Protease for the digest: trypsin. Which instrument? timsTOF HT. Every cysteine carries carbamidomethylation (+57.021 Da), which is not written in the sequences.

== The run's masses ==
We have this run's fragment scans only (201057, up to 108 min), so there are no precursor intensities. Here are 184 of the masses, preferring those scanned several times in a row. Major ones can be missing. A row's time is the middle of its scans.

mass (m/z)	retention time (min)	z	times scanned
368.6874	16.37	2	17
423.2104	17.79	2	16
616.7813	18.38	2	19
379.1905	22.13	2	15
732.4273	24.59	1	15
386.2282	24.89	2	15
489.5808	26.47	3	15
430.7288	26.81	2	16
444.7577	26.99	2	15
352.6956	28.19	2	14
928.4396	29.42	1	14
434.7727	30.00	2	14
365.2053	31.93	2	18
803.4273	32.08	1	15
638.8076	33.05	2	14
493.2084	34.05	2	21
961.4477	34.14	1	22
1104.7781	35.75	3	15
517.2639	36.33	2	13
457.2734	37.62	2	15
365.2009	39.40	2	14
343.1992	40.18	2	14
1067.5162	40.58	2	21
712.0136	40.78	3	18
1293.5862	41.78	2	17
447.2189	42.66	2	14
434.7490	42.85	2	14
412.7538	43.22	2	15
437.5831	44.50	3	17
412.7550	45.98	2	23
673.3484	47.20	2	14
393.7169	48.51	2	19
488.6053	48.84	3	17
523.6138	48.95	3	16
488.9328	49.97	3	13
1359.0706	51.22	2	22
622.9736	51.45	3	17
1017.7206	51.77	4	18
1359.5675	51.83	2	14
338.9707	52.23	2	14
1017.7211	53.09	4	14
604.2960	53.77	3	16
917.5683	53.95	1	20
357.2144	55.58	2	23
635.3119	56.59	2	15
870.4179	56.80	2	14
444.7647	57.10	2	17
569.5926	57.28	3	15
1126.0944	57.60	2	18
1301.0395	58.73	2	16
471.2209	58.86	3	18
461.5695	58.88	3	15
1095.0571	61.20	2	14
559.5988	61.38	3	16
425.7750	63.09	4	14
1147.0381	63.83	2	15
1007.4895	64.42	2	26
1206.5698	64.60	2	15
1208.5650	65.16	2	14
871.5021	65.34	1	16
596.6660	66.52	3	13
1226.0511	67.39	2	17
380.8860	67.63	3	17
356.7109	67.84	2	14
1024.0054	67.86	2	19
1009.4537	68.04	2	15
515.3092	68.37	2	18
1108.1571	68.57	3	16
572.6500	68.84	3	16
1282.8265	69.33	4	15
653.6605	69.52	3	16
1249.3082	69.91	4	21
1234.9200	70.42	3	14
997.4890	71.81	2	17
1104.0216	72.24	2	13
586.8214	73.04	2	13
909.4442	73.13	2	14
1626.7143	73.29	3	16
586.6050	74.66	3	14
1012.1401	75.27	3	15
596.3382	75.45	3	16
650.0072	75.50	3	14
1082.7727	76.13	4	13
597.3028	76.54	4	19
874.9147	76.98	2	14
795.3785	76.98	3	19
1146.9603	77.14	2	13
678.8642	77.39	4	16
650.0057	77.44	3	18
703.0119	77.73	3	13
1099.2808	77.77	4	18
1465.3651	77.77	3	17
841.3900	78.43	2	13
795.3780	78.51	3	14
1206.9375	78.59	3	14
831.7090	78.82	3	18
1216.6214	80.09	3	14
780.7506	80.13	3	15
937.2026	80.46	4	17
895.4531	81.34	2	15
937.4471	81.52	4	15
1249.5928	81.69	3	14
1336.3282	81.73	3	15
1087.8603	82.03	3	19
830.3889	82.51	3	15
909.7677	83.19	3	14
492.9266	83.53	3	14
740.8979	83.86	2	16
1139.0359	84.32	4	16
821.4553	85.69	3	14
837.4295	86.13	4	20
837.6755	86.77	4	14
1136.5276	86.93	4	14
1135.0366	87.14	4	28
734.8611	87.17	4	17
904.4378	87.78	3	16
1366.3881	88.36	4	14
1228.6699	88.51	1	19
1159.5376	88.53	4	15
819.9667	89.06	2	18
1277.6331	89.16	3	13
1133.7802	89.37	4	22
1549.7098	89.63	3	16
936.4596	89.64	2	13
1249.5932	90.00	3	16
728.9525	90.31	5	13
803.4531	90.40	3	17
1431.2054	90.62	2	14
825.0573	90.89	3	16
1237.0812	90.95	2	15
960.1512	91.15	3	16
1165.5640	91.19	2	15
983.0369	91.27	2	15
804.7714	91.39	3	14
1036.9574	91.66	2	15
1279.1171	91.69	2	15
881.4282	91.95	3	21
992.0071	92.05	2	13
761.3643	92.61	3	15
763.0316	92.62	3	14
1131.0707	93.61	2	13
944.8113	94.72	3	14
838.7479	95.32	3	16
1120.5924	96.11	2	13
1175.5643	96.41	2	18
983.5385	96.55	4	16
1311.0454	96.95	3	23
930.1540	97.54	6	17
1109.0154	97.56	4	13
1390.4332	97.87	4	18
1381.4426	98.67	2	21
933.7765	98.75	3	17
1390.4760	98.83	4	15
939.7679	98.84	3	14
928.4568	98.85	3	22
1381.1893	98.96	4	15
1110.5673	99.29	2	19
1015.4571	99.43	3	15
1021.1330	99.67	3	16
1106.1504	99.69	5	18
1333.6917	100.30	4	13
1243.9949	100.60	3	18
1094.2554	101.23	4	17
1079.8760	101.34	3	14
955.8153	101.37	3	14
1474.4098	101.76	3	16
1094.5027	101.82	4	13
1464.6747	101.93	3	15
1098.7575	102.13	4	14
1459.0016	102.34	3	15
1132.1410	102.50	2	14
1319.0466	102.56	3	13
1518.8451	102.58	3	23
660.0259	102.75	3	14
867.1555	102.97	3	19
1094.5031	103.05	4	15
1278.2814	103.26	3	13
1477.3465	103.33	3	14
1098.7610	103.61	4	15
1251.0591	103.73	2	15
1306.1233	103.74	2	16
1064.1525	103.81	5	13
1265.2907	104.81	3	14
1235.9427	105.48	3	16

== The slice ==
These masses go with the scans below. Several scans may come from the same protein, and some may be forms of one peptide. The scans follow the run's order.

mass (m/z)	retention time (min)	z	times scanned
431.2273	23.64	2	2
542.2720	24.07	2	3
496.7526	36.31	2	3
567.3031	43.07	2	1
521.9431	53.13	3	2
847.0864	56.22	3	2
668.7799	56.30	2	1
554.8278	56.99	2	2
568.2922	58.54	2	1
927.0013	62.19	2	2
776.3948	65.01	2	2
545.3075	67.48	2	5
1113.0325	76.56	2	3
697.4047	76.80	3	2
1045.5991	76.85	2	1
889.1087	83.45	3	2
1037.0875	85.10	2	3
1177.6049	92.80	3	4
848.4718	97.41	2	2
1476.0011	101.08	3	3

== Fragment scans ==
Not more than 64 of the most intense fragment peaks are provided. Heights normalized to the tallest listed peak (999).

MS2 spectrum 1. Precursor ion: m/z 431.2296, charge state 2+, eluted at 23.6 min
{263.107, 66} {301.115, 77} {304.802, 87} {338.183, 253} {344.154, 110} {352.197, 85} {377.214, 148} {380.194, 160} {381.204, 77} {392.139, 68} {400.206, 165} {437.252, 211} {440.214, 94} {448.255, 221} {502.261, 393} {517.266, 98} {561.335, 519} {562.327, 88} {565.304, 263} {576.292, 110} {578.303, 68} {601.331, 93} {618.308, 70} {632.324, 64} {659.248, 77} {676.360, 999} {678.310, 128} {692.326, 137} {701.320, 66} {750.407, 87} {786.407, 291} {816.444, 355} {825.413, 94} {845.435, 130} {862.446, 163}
Best hit: GQDLATTR
Est. probability: 0.90
Matched peaks:
{263.107, 66}(?) {301.115, 77}(b3) {304.802, 87}(?) {338.183, 253}(?) {344.154, 110}(?) {352.197, 85}(?) {377.214, 148}(y3) {380.194, 160}(?) {381.204, 77}(?) {392.139, 68}(?) {400.206, 165}(?) {437.252, 211}(?) {440.214, 94}(?) {448.255, 221}(y4) {502.261, 393}(?) {517.266, 98}(?) {561.335, 519}(y5) {562.327, 88}(?) {565.304, 263}(?) {576.292, 110}(?) {578.303, 68}(?) {601.331, 93}(?) {618.308, 70}(?) {632.324, 64}(?) {659.248, 77}(?) {676.360, 999}(y6) {678.310, 128}(?) {692.326, 137}(?) {701.320, 66}(?) {750.407, 87}(?) {786.407, 291}(y7-H2O) {816.444, 355}(?) {825.413, 94}(?) {845.435, 130}(?) {862.446, 163}(?)

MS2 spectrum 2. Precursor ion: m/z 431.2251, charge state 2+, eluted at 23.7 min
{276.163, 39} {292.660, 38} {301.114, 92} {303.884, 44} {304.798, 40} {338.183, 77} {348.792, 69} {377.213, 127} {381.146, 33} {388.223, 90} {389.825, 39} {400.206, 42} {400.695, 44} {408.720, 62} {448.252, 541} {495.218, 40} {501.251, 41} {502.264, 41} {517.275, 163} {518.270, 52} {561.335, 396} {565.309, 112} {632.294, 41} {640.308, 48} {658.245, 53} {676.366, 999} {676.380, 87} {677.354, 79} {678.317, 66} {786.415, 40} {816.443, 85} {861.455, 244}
Same precursor as scan 1 and at about the same time. Shared peaks include that scan's b3, y3, y4, y5 and y6.
Best hit: GQDLATTR
Est. probability: 0.99
Matched peaks:
{276.163, 39}(y2) {292.660, 38}(?) {301.114, 92}(b3) {303.884, 44}(?) {304.798, 40}(?) {338.183, 77}(?) {348.792, 69}(?) {377.213, 127}(y3) {381.146, 33}(?) {388.223, 90}(?) {389.825, 39}(?) {400.206, 42}(?) {400.695, 44}(?) {408.720, 62}(?) {448.252, 541}(y4) {495.218, 40}(?) {501.251, 41}(?) {502.264, 41}(?) {517.275, 163}(?) {518.270, 52}(?) {561.335, 396}(y5) {565.309, 112}(?) {632.294, 41}(?) {640.308, 48}(?) {658.245, 53}(?) {676.366, 999}(y6) {676.380, 87}(?) {677.354, 79}(?) {678.317, 66}(?) {786.415, 40}(y7-H2O) {816.443, 85}(?) {861.455, 244}(?)

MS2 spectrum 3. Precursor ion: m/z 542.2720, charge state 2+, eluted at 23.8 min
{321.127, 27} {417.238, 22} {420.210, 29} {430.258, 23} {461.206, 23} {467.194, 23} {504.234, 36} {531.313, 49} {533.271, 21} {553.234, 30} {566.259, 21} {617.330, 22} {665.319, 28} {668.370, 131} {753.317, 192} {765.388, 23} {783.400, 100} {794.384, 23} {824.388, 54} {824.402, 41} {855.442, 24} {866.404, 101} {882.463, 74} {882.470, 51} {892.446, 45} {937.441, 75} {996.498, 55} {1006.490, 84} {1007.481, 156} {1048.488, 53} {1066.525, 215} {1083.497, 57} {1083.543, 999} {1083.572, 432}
Best hit: SNVDHAEIAK
Est. probability: 0.90
Matched peaks:
{321.127, 27}(?) {417.238, 22}(?) {420.210, 29}(?) {430.258, 23}(?) {461.206, 23}(?) {467.194, 23}(?) {504.234, 36}(?) {531.313, 49}(y5) {533.271, 21}(p-H2O^2+) {553.234, 30}(b5) {566.259, 21}(?) {617.330, 22}(?) {665.319, 28}(?) {668.370, 131}(y6) {753.317, 192}(b7) {765.388, 23}(y7-H2O) {783.400, 100}(y7) {794.384, 23}(?) {824.388, 54}(?) {824.402, 41}(?) {855.442, 24}(?) {866.404, 101}(b8) {882.463, 74}(?) {882.470, 51}(y8) {892.446, 45}(?) {937.441, 75}(b9) {996.498, 55}(y9) {1006.490, 84}(?) {1007.481, 156}(?) {1048.488, 53}(?) {1066.525, 215}(?) {1083.497, 57}(?) {1083.543, 999}(p) {1083.572, 432}(?)

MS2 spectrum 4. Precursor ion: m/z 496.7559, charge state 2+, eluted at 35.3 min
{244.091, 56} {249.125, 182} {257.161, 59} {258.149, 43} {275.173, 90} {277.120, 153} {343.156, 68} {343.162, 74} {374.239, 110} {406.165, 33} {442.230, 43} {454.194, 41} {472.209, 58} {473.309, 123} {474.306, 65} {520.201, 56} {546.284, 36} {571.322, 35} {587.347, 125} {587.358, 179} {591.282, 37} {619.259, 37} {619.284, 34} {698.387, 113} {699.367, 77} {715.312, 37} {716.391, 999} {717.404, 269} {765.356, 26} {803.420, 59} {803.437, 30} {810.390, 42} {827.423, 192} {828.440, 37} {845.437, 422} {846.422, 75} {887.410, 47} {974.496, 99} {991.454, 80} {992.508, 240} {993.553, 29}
Best hit: FEENVVQK
Est. probability: 0.99
Matched peaks:
{244.091, 56}(EN internal) {249.125, 182}(a2) {257.161, 59}(y2-H2O) {258.149, 43}(y2-NH3) {275.173, 90}(y2) {277.120, 153}(b2) {343.156, 68}(?) {343.162, 74}(ENV internal) {374.239, 110}(y3) {406.165, 33}(b3) {442.230, 43}(ENVV internal) {454.194, 41}(?) {472.209, 58}(?) {473.309, 123}(y4) {474.306, 65}(?) {520.201, 56}(b4) {546.284, 36}(?) {571.322, 35}(?) {587.347, 125}(y5) {587.358, 179}(?) {591.282, 37}(a5) {619.259, 37}(?) {619.284, 34}(b5) {698.387, 113}(y6-H2O) {699.367, 77}(y6-NH3) {715.312, 37}(?) {716.391, 999}(y6) {717.404, 269}(?) {765.356, 26}(?) {803.420, 59}(?) {803.437, 30}(?) {810.390, 42}(?) {827.423, 192}(y7-H2O) {828.440, 37}(?) {845.437, 422}(y7) {846.422, 75}(?) {887.410, 47}(?) {974.496, 99}(?) {991.454, 80}(?) {992.508, 240}(p) {993.553, 29}(?)

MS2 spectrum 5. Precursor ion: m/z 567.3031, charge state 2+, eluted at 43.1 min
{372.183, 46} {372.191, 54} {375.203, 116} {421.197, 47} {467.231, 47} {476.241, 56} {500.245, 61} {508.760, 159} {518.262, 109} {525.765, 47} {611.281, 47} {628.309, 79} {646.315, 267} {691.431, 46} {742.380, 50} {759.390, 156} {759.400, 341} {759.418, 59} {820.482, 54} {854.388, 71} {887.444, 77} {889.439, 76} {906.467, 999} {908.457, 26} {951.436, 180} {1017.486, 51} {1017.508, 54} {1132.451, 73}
Best hit: VQFLEQQNK
Est. probability: 0.80
Matched peaks:
{372.183, 46}(?) {372.191, 54}(y3-NH3) {375.203, 116}(b3) {421.197, 47}(?) {467.231, 47}(?) {476.241, 56}(?) {500.245, 61}(y4-NH3) {508.760, 159}(y8-H2O^2+) {518.262, 109}(QFLE internal) {525.765, 47}(?) {611.281, 47}(?) {628.309, 79}(y5-H2O) {646.315, 267}(y5) {691.431, 46}(?) {742.380, 50}(y6-NH3) {759.390, 156}(?) {759.400, 341}(y6) {759.418, 59}(?) {820.482, 54}(?) {854.388, 71}(?) {887.444, 77}(?) {889.439, 76}(y7-NH3) {906.467, 999}(y7) {908.457, 26}(?) {951.436, 180}(?) {1017.486, 51}(?) {1017.508, 54}(y8-NH3) {1132.451, 73}(?)

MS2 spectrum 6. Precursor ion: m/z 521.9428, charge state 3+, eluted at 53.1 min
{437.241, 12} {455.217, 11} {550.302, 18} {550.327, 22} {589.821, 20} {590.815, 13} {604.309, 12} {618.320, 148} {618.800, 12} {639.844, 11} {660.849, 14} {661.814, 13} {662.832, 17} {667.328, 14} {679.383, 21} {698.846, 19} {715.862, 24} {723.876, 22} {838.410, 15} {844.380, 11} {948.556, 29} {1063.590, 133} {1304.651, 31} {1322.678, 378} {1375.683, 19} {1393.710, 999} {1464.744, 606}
Best hit: VAASGDDRLELVYR
Est. probability: 0.99
Matched peaks:
{437.241, 12}(?) {455.217, 11}(?) {550.302, 18}(?) {550.327, 22}(y4) {589.821, 20}(y9^2+) {590.815, 13}(?) {604.309, 12}(?) {618.320, 148}(y10^2+) {618.800, 12}(?) {639.844, 11}(?) {660.849, 14}(?) {661.814, 13}(?) {662.832, 17}(?) {667.328, 14}(?) {679.383, 21}(y5) {698.846, 19}(?) {715.862, 24}(?) {723.876, 22}(y13-H2O^2+) {838.410, 15}(?) {844.380, 11}(?) {948.556, 29}(y7) {1063.590, 133}(y8) {1304.651, 31}(y11-H2O) {1322.678, 378}(y11) {1375.683, 19}(y12-H2O) {1393.710, 999}(y12) {1464.744, 606}(y13)

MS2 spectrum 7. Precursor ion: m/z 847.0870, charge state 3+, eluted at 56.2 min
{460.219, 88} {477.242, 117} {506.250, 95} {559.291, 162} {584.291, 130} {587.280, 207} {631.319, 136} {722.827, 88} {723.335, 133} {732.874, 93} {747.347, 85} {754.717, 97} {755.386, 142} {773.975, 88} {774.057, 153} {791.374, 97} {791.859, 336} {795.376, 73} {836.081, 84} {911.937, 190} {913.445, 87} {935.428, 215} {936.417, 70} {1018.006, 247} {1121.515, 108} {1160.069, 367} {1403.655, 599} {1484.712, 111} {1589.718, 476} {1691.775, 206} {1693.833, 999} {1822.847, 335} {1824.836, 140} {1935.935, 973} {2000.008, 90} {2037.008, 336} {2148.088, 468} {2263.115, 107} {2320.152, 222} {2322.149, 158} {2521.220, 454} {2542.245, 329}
Best hit: GYGNLVIIQHGTSYTSTYAHNSR
Est. probability: 0.90
Matched peaks:
{460.219, 88}(?) {477.242, 117}(?) {506.250, 95}(?) {559.291, 162}(?) {584.291, 130}(y5) {587.280, 207}(b6-NH3) {631.319, 136}(?) {722.827, 88}(y13^2+) {723.335, 133}(y13^2+ isotope) {732.874, 93}(?) {747.347, 85}(y6) {754.717, 97}(y20^3+) {755.386, 142}(?) {773.975, 88}(?) {774.057, 153}(?) {791.374, 97}(?) {791.859, 336}(?) {795.376, 73}(?) {836.081, 84}(?) {911.937, 190}(y16^2+) {913.445, 87}(?) {935.428, 215}(y8) {936.417, 70}(?) {1018.006, 247}(y18^2+) {1121.515, 108}(?) {1160.069, 367}(y21^2+) {1403.655, 599}(?) {1484.712, 111}(?) {1589.718, 476}(?) {1691.775, 206}(?) {1693.833, 999}(?) {1822.847, 335}(y16) {1824.836, 140}(?) {1935.935, 973}(y17) {2000.008, 90}(?) {2037.008, 336}(?) {2148.088, 468}(y19) {2263.115, 107}(?) {2320.152, 222}(?) {2322.149, 158}(?) {2521.220, 454}(?) {2542.245, 329}(?)

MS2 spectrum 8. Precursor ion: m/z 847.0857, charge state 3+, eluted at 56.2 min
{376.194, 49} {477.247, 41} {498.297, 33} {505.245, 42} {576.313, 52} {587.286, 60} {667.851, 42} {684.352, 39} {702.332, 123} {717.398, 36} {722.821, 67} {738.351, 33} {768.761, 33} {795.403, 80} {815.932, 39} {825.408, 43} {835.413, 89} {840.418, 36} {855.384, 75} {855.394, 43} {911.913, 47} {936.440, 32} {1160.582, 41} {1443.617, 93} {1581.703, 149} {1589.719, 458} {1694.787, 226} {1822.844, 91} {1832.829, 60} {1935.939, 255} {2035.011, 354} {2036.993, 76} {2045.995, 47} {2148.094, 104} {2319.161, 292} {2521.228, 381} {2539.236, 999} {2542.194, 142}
Same precursor as scan 7 and at about the same time. Shared peaks include scan 7's y13^2+, y16, y17 and y19.
Best hit: GYGNLVIIQHGTSYTSTYAHNSR
Est. probability: 0.90
Matched peaks:
{376.194, 49}(y3) {477.247, 41}(a5) {498.297, 33}(?) {505.245, 42}(b5) {576.313, 52}(?) {587.286, 60}(b6-NH3) {667.851, 42}(?) {684.352, 39}(?) {702.332, 123}(?) {717.398, 36}(b7) {722.821, 67}(y13^2+) {738.351, 33}(?) {768.761, 33}(?) {795.403, 80}(?) {815.932, 39}(?) {825.408, 43}(?) {835.413, 89}(?) {840.418, 36}(?) {855.384, 75}(y15^2+) {855.394, 43}(?) {911.913, 47}(y16^2+) {936.440, 32}(?) {1160.582, 41}(?) {1443.617, 93}(?) {1581.703, 149}(y14) {1589.719, 458}(?) {1694.787, 226}(?) {1822.844, 91}(y16) {1832.829, 60}(?) {1935.939, 255}(y17) {2035.011, 354}(y18) {2036.993, 76}(?) {2045.995, 47}(?) {2148.094, 104}(y19) {2319.161, 292}(y21) {2521.228, 381}(?) {2539.236, 999}(p) {2542.194, 142}(?)

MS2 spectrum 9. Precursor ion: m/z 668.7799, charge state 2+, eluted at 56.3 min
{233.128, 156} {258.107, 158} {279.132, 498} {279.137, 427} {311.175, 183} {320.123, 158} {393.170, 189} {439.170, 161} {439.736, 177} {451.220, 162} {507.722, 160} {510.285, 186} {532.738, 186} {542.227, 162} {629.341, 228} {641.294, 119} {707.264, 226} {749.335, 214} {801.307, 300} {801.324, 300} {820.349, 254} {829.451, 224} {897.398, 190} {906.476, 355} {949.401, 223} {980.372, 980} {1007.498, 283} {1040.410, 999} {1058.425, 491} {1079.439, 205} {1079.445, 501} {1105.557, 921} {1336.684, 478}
Best hit: EQVCIHMCPY
Est. probability: 0.99
Matched peaks:
{233.128, 156}(?) {258.107, 158}(b2) {279.132, 498}(y2) {279.137, 427}(?) {311.175, 183}(?) {320.123, 158}(?) {393.170, 189}(?) {439.170, 161}(y3) {439.736, 177}(?) {451.220, 162}(?) {507.722, 160}(?) {510.285, 186}(?) {532.738, 186}(?) {542.227, 162}(?) {629.341, 228}(?) {641.294, 119}(?) {707.264, 226}(y5) {749.335, 214}(b6-H2O) {801.307, 300}(?) {801.324, 300}(?) {820.349, 254}(y6) {829.451, 224}(?) {897.398, 190}(?) {906.476, 355}(?) {949.401, 223}(?) {980.372, 980}(y7) {1007.498, 283}(?) {1040.410, 999}(b8-H2O) {1058.425, 491}(b8) {1079.439, 205}(?) {1079.445, 501}(y8) {1105.557, 921}(?) {1336.684, 478}(?)

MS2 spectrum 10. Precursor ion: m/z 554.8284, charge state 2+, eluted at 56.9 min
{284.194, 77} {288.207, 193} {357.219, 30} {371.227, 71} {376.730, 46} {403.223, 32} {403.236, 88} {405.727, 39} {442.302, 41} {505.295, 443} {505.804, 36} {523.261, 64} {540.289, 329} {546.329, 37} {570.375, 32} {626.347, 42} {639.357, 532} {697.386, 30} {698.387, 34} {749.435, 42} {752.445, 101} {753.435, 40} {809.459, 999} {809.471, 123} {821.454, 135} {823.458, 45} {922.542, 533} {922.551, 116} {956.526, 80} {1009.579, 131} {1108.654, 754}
Best hit: VSLGLVHDLR
Est. probability: 0.99
Matched peaks:
{284.194, 77}(?) {288.207, 193}(y2) {357.219, 30}(b4) {371.227, 71}(?) {376.730, 46}(y6^2+) {403.223, 32}(?) {403.236, 88}(y3) {405.727, 39}(?) {442.302, 41}(?) {505.295, 443}(y9^2+) {505.804, 36}(?) {523.261, 64}(y4-NH3) {540.289, 329}(y4) {546.329, 37}(?) {570.375, 32}(?) {626.347, 42}(?) {639.357, 532}(y5) {697.386, 30}(?) {698.387, 34}(?) {749.435, 42}(?) {752.445, 101}(y6) {753.435, 40}(?) {809.459, 999}(y7) {809.471, 123}(?) {821.454, 135}(b8) {823.458, 45}(?) {922.542, 533}(?) {922.551, 116}(y8) {956.526, 80}(?) {1009.579, 131}(y9) {1108.654, 754}(p)

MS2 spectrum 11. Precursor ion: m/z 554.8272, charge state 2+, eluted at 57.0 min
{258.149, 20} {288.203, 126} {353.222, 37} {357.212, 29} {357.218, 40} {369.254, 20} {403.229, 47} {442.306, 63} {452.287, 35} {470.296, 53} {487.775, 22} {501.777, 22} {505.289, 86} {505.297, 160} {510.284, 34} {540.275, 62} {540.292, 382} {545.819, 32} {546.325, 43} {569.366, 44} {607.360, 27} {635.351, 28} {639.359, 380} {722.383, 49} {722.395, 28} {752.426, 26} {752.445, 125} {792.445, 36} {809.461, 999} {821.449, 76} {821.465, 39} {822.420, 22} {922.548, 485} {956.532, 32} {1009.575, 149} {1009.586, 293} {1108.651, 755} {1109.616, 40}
Same precursor as scan 10 and at about the same time. Recurring here: scan 10's y3, y4, y5, y6, y7, y8, y9 and y9^2+.
Best hit: VSLGLVHDLR
Est. probability: 0.99
Matched peaks:
{258.149, 20}(?) {288.203, 126}(y2) {353.222, 37}(?) {357.212, 29}(b4) {357.218, 40}(?) {369.254, 20}(?) {403.229, 47}(y3) {442.306, 63}(?) {452.287, 35}(b5-H2O) {470.296, 53}(b5) {487.775, 22}(?) {501.777, 22}(?) {505.289, 86}(y9^2+) {505.297, 160}(?) {510.284, 34}(?) {540.275, 62}(?) {540.292, 382}(y4) {545.819, 32}(p-H2O^2+) {546.325, 43}(?) {569.366, 44}(b6) {607.360, 27}(?) {635.351, 28}(?) {639.359, 380}(y5) {722.383, 49}(?) {722.395, 28}(?) {752.426, 26}(?) {752.445, 125}(y6) {792.445, 36}(y7-NH3) {809.461, 999}(y7) {821.449, 76}(b8) {821.465, 39}(?) {822.420, 22}(?) {922.548, 485}(y8) {956.532, 32}(?) {1009.575, 149}(y9) {1009.586, 293}(?) {1108.651, 755}(p) {1109.616, 40}(?)

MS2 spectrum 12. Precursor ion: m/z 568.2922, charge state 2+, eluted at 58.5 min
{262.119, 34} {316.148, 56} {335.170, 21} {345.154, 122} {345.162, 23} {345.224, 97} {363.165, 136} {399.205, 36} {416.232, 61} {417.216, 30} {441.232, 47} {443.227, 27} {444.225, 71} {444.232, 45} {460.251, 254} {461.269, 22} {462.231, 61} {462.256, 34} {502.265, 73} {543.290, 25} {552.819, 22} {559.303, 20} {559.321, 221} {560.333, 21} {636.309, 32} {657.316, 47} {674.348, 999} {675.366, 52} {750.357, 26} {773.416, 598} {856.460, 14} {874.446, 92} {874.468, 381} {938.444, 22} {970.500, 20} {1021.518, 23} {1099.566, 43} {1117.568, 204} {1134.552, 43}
Best hit: GGFTVDVN(deam)GIR
Est. probability: 0.99
Matched peaks:
{262.119, 34}(b3) {316.148, 56}(TVD internal) {335.170, 21}(a4) {345.154, 122}(b4-H2O) {345.162, 23}(?) {345.224, 97}(y3) {363.165, 136}(b4) {399.205, 36}(?) {416.232, 61}(?) {417.216, 30}(?) {441.232, 47}(?) {443.227, 27}(y4-NH3) {444.225, 71}(b5-H2O) {444.232, 45}(?) {460.251, 254}(y4) {461.269, 22}(?) {462.231, 61}(b5) {462.256, 34}(?) {502.265, 73}(y9-H2O^2+) {543.290, 25}(?) {552.819, 22}(?) {559.303, 20}(?) {559.321, 221}(y5) {560.333, 21}(?) {636.309, 32}(?) {657.316, 47}(y6-NH3) {674.348, 999}(y6) {675.366, 52}(?) {750.357, 26}(?) {773.416, 598}(y7) {856.460, 14}(y8-H2O) {874.446, 92}(?) {874.468, 381}(y8) {938.444, 22}(?) {970.500, 20}(?) {1021.518, 23}(y9) {1099.566, 43}(?) {1117.568, 204}(?) {1134.552, 43}(?)

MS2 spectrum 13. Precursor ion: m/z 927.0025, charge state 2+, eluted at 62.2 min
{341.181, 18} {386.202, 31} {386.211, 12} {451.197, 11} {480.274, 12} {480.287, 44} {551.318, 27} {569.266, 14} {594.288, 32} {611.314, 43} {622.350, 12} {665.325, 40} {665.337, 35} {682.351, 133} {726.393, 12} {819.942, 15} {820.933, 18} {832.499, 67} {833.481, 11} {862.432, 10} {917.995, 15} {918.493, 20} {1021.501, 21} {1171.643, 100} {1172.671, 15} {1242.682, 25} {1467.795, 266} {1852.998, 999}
Best hit: LTGNPQAPQNPALAGYLK
Est. probability: 0.90
Matched peaks:
{341.181, 18}(?) {386.202, 31}(b4) {386.211, 12}(?) {451.197, 11}(?) {480.274, 12}(?) {480.287, 44}(y4) {551.318, 27}(y5) {569.266, 14}(?) {594.288, 32}(b6-NH3) {611.314, 43}(b6) {622.350, 12}(?) {665.325, 40}(b7-NH3) {665.337, 35}(?) {682.351, 133}(b7) {726.393, 12}(?) {819.942, 15}(y16^2+) {820.933, 18}(?) {832.499, 67}(y8) {833.481, 11}(?) {862.432, 10}(?) {917.995, 15}(p-H2O^2+) {918.493, 20}(p-NH3^2+) {1021.501, 21}(b10) {1171.643, 100}(y11) {1172.671, 15}(?) {1242.682, 25}(y12) {1467.795, 266}(y14) {1852.998, 999}(p)

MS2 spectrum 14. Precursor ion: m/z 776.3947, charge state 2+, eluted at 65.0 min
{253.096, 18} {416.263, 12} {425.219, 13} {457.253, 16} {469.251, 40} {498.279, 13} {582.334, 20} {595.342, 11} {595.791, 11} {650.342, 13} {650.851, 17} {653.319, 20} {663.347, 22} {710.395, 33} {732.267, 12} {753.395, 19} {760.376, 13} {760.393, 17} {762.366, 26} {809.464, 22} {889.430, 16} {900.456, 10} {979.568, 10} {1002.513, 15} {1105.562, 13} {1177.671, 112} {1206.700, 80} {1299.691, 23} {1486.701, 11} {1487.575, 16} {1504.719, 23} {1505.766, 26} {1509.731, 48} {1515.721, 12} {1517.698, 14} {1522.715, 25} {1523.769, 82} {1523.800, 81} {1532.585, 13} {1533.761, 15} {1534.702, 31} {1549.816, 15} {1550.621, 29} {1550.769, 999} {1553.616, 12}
Best hit: HDPSLLEAASDLGAR
Est. probability: 0.90
Matched peaks:
{253.096, 18}(b2) {416.263, 12}(y4) {425.219, 13}(?) {457.253, 16}(?) {469.251, 40}(?) {498.279, 13}(?) {582.334, 20}(?) {595.342, 11}(?) {595.791, 11}(?) {650.342, 13}(y13^2+) {650.851, 17}(?) {653.319, 20}(?) {663.347, 22}(b6) {710.395, 33}(?) {732.267, 12}(?) {753.395, 19}(?) {760.376, 13}(?) {760.393, 17}(y8) {762.366, 26}(?) {809.464, 22}(?) {889.430, 16}(y9) {900.456, 10}(?) {979.568, 10}(?) {1002.513, 15}(y10) {1105.562, 13}(?) {1177.671, 112}(?) {1206.700, 80}(?) {1299.691, 23}(y13) {1486.701, 11}(?) {1487.575, 16}(?) {1504.719, 23}(?) {1505.766, 26}(?) {1509.731, 48}(?) {1515.721, 12}(?) {1517.698, 14}(?) {1522.715, 25}(?) {1523.769, 82}(?) {1523.800, 81}(?) {1532.585, 13}(?) {1533.761, 15}(?) {1534.702, 31}(?) {1549.816, 15}(?) {1550.621, 29}(?) {1550.769, 999}(?) {1553.616, 12}(?)

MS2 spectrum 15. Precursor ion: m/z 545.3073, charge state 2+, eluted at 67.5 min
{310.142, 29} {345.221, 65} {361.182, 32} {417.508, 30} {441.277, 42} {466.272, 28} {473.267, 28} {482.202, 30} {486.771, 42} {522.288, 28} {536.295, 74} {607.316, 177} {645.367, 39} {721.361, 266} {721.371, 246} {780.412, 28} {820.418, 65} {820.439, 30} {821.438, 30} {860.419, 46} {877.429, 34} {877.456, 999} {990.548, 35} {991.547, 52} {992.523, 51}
Best hit: VIGVNFDGLR
Est. probability: 0.99
Matched peaks:
{310.142, 29}(?) {345.221, 65}(y3) {361.182, 32}(y6^2+) {417.508, 30}(?) {441.277, 42}(?) {466.272, 28}(b5-NH3) {473.267, 28}(?) {482.202, 30}(?) {486.771, 42}(y9-H2O^2+) {522.288, 28}(?) {536.295, 74}(p-H2O^2+) {607.316, 177}(y5) {645.367, 39}(?) {721.361, 266}(y6) {721.371, 246}(?) {780.412, 28}(?) {820.418, 65}(?) {820.439, 30}(y7) {821.438, 30}(y7 isotope) {860.419, 46}(y8-NH3) {877.429, 34}(?) {877.456, 999}(y8) {990.548, 35}(y9) {991.547, 52}(?) {992.523, 51}(?)

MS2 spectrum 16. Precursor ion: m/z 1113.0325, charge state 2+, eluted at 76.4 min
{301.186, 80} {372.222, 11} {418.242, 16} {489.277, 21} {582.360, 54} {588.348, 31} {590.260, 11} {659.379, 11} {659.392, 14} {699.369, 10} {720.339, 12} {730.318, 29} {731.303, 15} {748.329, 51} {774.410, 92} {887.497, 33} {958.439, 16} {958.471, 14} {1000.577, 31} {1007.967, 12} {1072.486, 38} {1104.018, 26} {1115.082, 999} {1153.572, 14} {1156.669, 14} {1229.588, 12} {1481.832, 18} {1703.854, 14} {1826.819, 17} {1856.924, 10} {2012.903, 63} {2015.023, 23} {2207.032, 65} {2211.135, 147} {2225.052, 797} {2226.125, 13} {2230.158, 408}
Best hit: LVWNWDSGNPDETEPLAPGK
Est. probability: 0.90
Matched peaks:
{301.186, 80}(y3) {372.222, 11}(y4) {418.242, 16}(?) {489.277, 21}(?) {582.360, 54}(y6) {588.348, 31}(?) {590.260, 11}(?) {659.379, 11}(?) {659.392, 14}(?) {699.369, 10}(?) {720.339, 12}(?) {730.318, 29}(?) {731.303, 15}(?) {748.329, 51}(?) {774.410, 92}(?) {887.497, 33}(?) {958.439, 16}(b8) {958.471, 14}(?) {1000.577, 31}(?) {1007.967, 12}(?) {1072.486, 38}(b9) {1104.018, 26}(p-H2O^2+) {1115.082, 999}(?) {1153.572, 14}(y11) {1156.669, 14}(?) {1229.588, 12}(?) {1481.832, 18}(?) {1703.854, 14}(?) {1826.819, 17}(y17) {1856.924, 10}(?) {2012.903, 63}(y18) {2015.023, 23}(?) {2207.032, 65}(?) {2211.135, 147}(?) {2225.052, 797}(p) {2226.125, 13}(?) {2230.158, 408}(?)

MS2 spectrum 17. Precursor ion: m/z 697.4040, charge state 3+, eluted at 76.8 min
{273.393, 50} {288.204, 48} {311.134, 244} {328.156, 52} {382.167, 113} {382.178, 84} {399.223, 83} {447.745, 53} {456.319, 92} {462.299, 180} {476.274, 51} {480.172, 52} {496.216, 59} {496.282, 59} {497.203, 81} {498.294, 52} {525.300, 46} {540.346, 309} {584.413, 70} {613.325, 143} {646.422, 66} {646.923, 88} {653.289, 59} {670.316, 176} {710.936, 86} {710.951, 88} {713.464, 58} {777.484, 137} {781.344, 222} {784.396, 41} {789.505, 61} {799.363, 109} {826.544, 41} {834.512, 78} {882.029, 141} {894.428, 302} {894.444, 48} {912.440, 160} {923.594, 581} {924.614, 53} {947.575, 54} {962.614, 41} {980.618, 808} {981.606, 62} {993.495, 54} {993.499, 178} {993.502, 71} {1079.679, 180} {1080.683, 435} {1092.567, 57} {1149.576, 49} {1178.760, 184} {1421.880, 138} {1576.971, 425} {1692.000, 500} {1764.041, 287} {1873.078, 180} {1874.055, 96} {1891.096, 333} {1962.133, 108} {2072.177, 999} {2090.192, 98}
Best hit: QAQADGVELVVGPLEKPLVK
Est. probability: 0.99
Matched peaks:
{273.393, 50}(?) {288.204, 48}(?) {311.134, 244}(b3-NH3) {328.156, 52}(?) {382.167, 113}(b4-NH3) {382.178, 84}(?) {399.223, 83}(GVEL internal) {447.745, 53}(?) {456.319, 92}(y4) {462.299, 180}(y8^2+) {476.274, 51}(?) {480.172, 52}(?) {496.216, 59}(b5-H2O) {496.282, 59}(?) {497.203, 81}(b5-NH3) {498.294, 52}(?) {525.300, 46}(?) {540.346, 309}(y10^2+) {584.413, 70}(y5) {613.325, 143}(?) {646.422, 66}(y12^2+) {646.923, 88}(y12^2+ isotope) {653.289, 59}(b7-NH3) {670.316, 176}(b7) {710.936, 86}(y13^2+) {710.951, 88}(?) {713.464, 58}(y6) {777.484, 137}(?) {781.344, 222}(b8-H2O) {784.396, 41}(?) {789.505, 61}(?) {799.363, 109}(b8) {826.544, 41}(y7) {834.512, 78}(?) {882.029, 141}(y17^2+) {894.428, 302}(b9-H2O) {894.444, 48}(?) {912.440, 160}(b9) {923.594, 581}(y8) {924.614, 53}(?) {947.575, 54}(?) {962.614, 41}(y9-H2O) {980.618, 808}(y9) {981.606, 62}(?) {993.495, 54}(?) {993.499, 178}(b10-H2O) {993.502, 71}(?) {1079.679, 180}(y10) {1080.683, 435}(?) {1092.567, 57}(b11-H2O) {1149.576, 49}(b12-H2O) {1178.760, 184}(y11) {1421.880, 138}(?) {1576.971, 425}(y15) {1692.000, 500}(y16) {1764.041, 287}(?) {1873.078, 180}(y18-H2O) {1874.055, 96}(y18-NH3) {1891.096, 333}(y18) {1962.133, 108}(y19) {2072.177, 999}(?) {2090.192, 98}(p)

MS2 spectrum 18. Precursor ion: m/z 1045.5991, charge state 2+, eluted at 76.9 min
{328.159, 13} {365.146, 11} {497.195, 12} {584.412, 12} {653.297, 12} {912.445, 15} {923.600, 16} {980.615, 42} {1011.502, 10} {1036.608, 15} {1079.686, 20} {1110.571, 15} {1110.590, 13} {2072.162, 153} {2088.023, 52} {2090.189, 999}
Same neutral mass as scan 17, in a different charge state and at about the same time. Recurring here: scan 17's b9, y5, y8, y9 and y10.
Best hit: QAQADGVELVVGPLEKPLVK
Est. probability: 0.90
Matched peaks:
{328.159, 13}(b3) {365.146, 11}(?) {497.195, 12}(b5-NH3) {584.412, 12}(y5) {653.297, 12}(b7-NH3) {912.445, 15}(b9) {923.600, 16}(y8) {980.615, 42}(y9) {1011.502, 10}(b10) {1036.608, 15}(p-H2O^2+) {1079.686, 20}(y10) {1110.571, 15}(b11) {1110.590, 13}(?) {2072.162, 153}(?) {2088.023, 52}(?) {2090.189, 999}(p)

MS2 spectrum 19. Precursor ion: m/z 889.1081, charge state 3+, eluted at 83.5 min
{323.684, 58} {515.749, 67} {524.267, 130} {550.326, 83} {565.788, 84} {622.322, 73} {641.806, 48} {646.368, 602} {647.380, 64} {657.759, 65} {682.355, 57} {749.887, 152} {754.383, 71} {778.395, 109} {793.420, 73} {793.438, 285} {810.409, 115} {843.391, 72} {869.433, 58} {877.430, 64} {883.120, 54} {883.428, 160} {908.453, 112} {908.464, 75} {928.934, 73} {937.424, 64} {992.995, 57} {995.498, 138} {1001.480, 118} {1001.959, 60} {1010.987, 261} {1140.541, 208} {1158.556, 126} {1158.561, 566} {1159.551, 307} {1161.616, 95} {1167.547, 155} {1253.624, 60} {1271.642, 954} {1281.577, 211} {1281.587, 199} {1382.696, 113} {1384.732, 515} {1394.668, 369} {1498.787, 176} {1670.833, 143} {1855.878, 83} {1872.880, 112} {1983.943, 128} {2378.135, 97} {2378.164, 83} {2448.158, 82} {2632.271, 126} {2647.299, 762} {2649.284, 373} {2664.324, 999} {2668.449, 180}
Best hit: TVSGHSIGAGYQILNGDSDFPFLNR
Est. probability: 0.99
Matched peaks:
{323.684, 58}(y5^2+) {515.749, 67}(b11^2+) {524.267, 130}(?) {550.326, 83}(?) {565.788, 84}(?) {622.322, 73}(?) {641.806, 48}(?) {646.368, 602}(y5) {647.380, 64}(?) {657.759, 65}(?) {682.355, 57}(b7) {749.887, 152}(b15^2+) {754.383, 71}(y13^2+) {778.395, 109}(b16^2+) {793.420, 73}(?) {793.438, 285}(y6) {810.409, 115}(b9) {843.391, 72}(?) {869.433, 58}(?) {877.430, 64}(?) {883.120, 54}(?) {883.428, 160}(p-NH3^3+) {908.453, 112}(?) {908.464, 75}(y7) {928.934, 73}(?) {937.424, 64}(?) {992.995, 57}(?) {995.498, 138}(y8) {1001.480, 118}(b20-H2O^2+) {1001.959, 60}(b20-NH3^2+) {1010.987, 261}(?) {1140.541, 208}(b12-H2O) {1158.556, 126}(b12) {1158.561, 566}(?) {1159.551, 307}(?) {1161.616, 95}(?) {1167.547, 155}(y10) {1253.624, 60}(b13-H2O) {1271.642, 954}(b13) {1281.577, 211}(?) {1281.587, 199}(y11) {1382.696, 113}(?) {1384.732, 515}(b14) {1394.668, 369}(y12) {1498.787, 176}(b15) {1670.833, 143}(b17) {1855.878, 83}(y16) {1872.880, 112}(b19) {1983.943, 128}(y18) {2378.135, 97}(?) {2378.164, 83}(y22) {2448.158, 82}(y23-NH3) {2632.271, 126}(?) {2647.299, 762}(?) {2649.284, 373}(?) {2664.324, 999}(?) {2668.449, 180}(?)

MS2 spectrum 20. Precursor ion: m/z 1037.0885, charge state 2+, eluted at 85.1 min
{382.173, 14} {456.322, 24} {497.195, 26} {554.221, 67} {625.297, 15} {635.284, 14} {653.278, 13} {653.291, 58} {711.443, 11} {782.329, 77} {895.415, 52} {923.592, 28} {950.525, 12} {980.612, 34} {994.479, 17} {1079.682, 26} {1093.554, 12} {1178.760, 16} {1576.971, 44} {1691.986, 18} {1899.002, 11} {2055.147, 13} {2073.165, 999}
Relative to scan 18, the neutral mass is about 17.02 Da lighter. Shared peaks include scan 18's y8, y9 and y10. Shifted by that mass: scan 18's b9 to 895.42, b10 to 994.48, b11 to 1093.55.
Best hit: (pyro)-QAQADGVELVVGPLEKPLVK
Est. probability: 0.99
Matched peaks:
{382.173, 14}(b4) {456.322, 24}(y4) {497.195, 26}(b5) {554.221, 67}(b6) {625.297, 15}(a7) {635.284, 14}(b7-H2O) {653.278, 13}(?) {653.291, 58}(b7) {711.443, 11}(?) {782.329, 77}(b8) {895.415, 52}(b9) {923.592, 28}(y8) {950.525, 12}(?) {980.612, 34}(y9) {994.479, 17}(b10) {1079.682, 26}(y10) {1093.554, 12}(b11) {1178.760, 16}(y11) {1576.971, 44}(y15) {1691.986, 18}(y16) {1899.002, 11}(?) {2055.147, 13}(?) {2073.165, 999}(p)

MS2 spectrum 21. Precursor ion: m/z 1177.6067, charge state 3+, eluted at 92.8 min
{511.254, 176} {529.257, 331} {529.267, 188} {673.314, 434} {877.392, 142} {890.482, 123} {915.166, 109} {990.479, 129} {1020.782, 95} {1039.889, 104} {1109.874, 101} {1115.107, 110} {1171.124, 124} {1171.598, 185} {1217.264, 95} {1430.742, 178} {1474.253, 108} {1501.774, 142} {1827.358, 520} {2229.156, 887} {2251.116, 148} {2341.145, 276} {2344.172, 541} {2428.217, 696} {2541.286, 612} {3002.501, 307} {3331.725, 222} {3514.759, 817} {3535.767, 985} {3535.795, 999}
Best hit: EAQSLGSGFIISNDGYILTNNHVVADADEILVR
Est. probability: 0.60
Matched peaks:
{511.254, 176}(b5-H2O) {529.257, 331}(b5) {529.267, 188}(?) {673.314, 434}(b7) {877.392, 142}(b9) {890.482, 123}(?) {915.166, 109}(?) {990.479, 129}(b10) {1020.782, 95}(?) {1039.889, 104}(?) {1109.874, 101}(?) {1115.107, 110}(?) {1171.124, 124}(?) {1171.598, 185}(p-H2O^3+) {1217.264, 95}(?) {1430.742, 178}(?) {1474.253, 108}(?) {1501.774, 142}(y28^2+) {1827.358, 520}(?) {2229.156, 887}(?) {2251.116, 148}(?) {2341.145, 276}(y21) {2344.172, 541}(?) {2428.217, 696}(y22) {2541.286, 612}(y23) {3002.501, 307}(y28) {3331.725, 222}(?) {3514.759, 817}(?) {3535.767, 985}(?) {3535.795, 999}(?)

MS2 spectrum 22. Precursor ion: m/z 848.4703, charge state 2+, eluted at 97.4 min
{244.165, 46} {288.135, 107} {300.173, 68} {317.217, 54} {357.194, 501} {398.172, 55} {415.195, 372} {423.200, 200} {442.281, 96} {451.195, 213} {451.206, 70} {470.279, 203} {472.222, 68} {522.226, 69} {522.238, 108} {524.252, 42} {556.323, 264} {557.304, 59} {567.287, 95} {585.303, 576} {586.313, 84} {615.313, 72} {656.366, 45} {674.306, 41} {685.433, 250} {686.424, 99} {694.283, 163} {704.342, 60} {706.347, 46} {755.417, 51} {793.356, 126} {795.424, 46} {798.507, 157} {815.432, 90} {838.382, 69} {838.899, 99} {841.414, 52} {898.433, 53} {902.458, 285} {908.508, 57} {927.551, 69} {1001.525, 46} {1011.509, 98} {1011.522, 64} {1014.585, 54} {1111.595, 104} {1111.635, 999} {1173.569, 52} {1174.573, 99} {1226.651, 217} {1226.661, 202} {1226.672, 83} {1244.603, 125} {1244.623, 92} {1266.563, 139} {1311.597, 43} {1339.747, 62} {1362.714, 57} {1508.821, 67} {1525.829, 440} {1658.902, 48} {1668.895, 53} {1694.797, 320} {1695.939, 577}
Best hit: GLWLDPSELPSALIGK
Est. probability: 0.99
Matched peaks:
{244.165, 46}(?) {288.135, 107}(?) {300.173, 68}(LW internal) {317.217, 54}(y3) {357.194, 501}(b3) {398.172, 55}(?) {415.195, 372}(WLD internal) {423.200, 200}(?) {442.281, 96}(a4) {451.195, 213}(?) {451.206, 70}(?) {470.279, 203}(b4) {472.222, 68}(?) {522.226, 69}(?) {522.238, 108}(?) {524.252, 42}(?) {556.323, 264}(y11^2+) {557.304, 59}(a5) {567.287, 95}(b5-H2O) {585.303, 576}(b5) {586.313, 84}(?) {615.313, 72}(?) {656.366, 45}(?) {674.306, 41}(?) {685.433, 250}(y7) {686.424, 99}(?) {694.283, 163}(?) {704.342, 60}(?) {706.347, 46}(?) {755.417, 51}(?) {793.356, 126}(?) {795.424, 46}(?) {798.507, 157}(y8) {815.432, 90}(?) {838.382, 69}(?) {838.899, 99}(?) {841.414, 52}(?) {898.433, 53}(b8) {902.458, 285}(?) {908.508, 57}(?) {927.551, 69}(y9) {1001.525, 46}(?) {1011.509, 98}(b9) {1011.522, 64}(?) {1014.585, 54}(y10) {1111.595, 104}(?) {1111.635, 999}(y11) {1173.569, 52}(?) {1174.573, 99}(?) {1226.651, 217}(?) {1226.661, 202}(y12) {1226.672, 83}(?) {1244.603, 125}(?) {1244.623, 92}(?) {1266.563, 139}(?) {1311.597, 43}(?) {1339.747, 62}(y13) {1362.714, 57}(?) {1508.821, 67}(?) {1525.829, 440}(y14) {1658.902, 48}(?) {1668.895, 53}(?) {1694.797, 320}(?) {1695.939, 577}(p)

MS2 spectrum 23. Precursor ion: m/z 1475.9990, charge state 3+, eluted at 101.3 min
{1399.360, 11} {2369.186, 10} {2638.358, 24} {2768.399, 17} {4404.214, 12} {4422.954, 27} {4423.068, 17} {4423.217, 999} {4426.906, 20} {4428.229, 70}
Best hit: no peptide assigned

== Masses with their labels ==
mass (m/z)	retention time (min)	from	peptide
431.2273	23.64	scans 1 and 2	GQDLATTR
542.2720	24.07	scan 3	SNVDHAEIAK
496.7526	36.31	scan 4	FEENVVQK
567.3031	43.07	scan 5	VQFLEQQNK (uncertain)
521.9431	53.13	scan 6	VAASGDDRLELVYR
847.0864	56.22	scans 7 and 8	GYGNLVIIQHGTSYTSTYAHNSR
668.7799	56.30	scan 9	EQVCIHMCPY
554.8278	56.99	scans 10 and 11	VSLGLVHDLR
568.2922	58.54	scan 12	GGFTVDVN(deam)GIR
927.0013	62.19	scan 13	LTGNPQAPQNPALAGYLK
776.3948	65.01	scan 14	HDPSLLEAASDLGAR
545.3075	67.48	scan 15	VIGVNFDGLR
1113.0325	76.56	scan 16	LVWNWDSGNPDETEPLAPGK
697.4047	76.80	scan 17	QAQADGVELVVGPLEKPLVK
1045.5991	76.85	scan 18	QAQADGVELVVGPLEKPLVK
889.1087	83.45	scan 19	TVSGHSIGAGYQILNGDSDFPFLNR
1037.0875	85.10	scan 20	(pyro)-QAQADGVELVVGPLEKPLVK
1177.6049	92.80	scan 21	EAQSLGSGFIISNDGYILTNNHVVADADEILVR (uncertain)
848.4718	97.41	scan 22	GLWLDPSELPSALIGK
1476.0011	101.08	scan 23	not assigned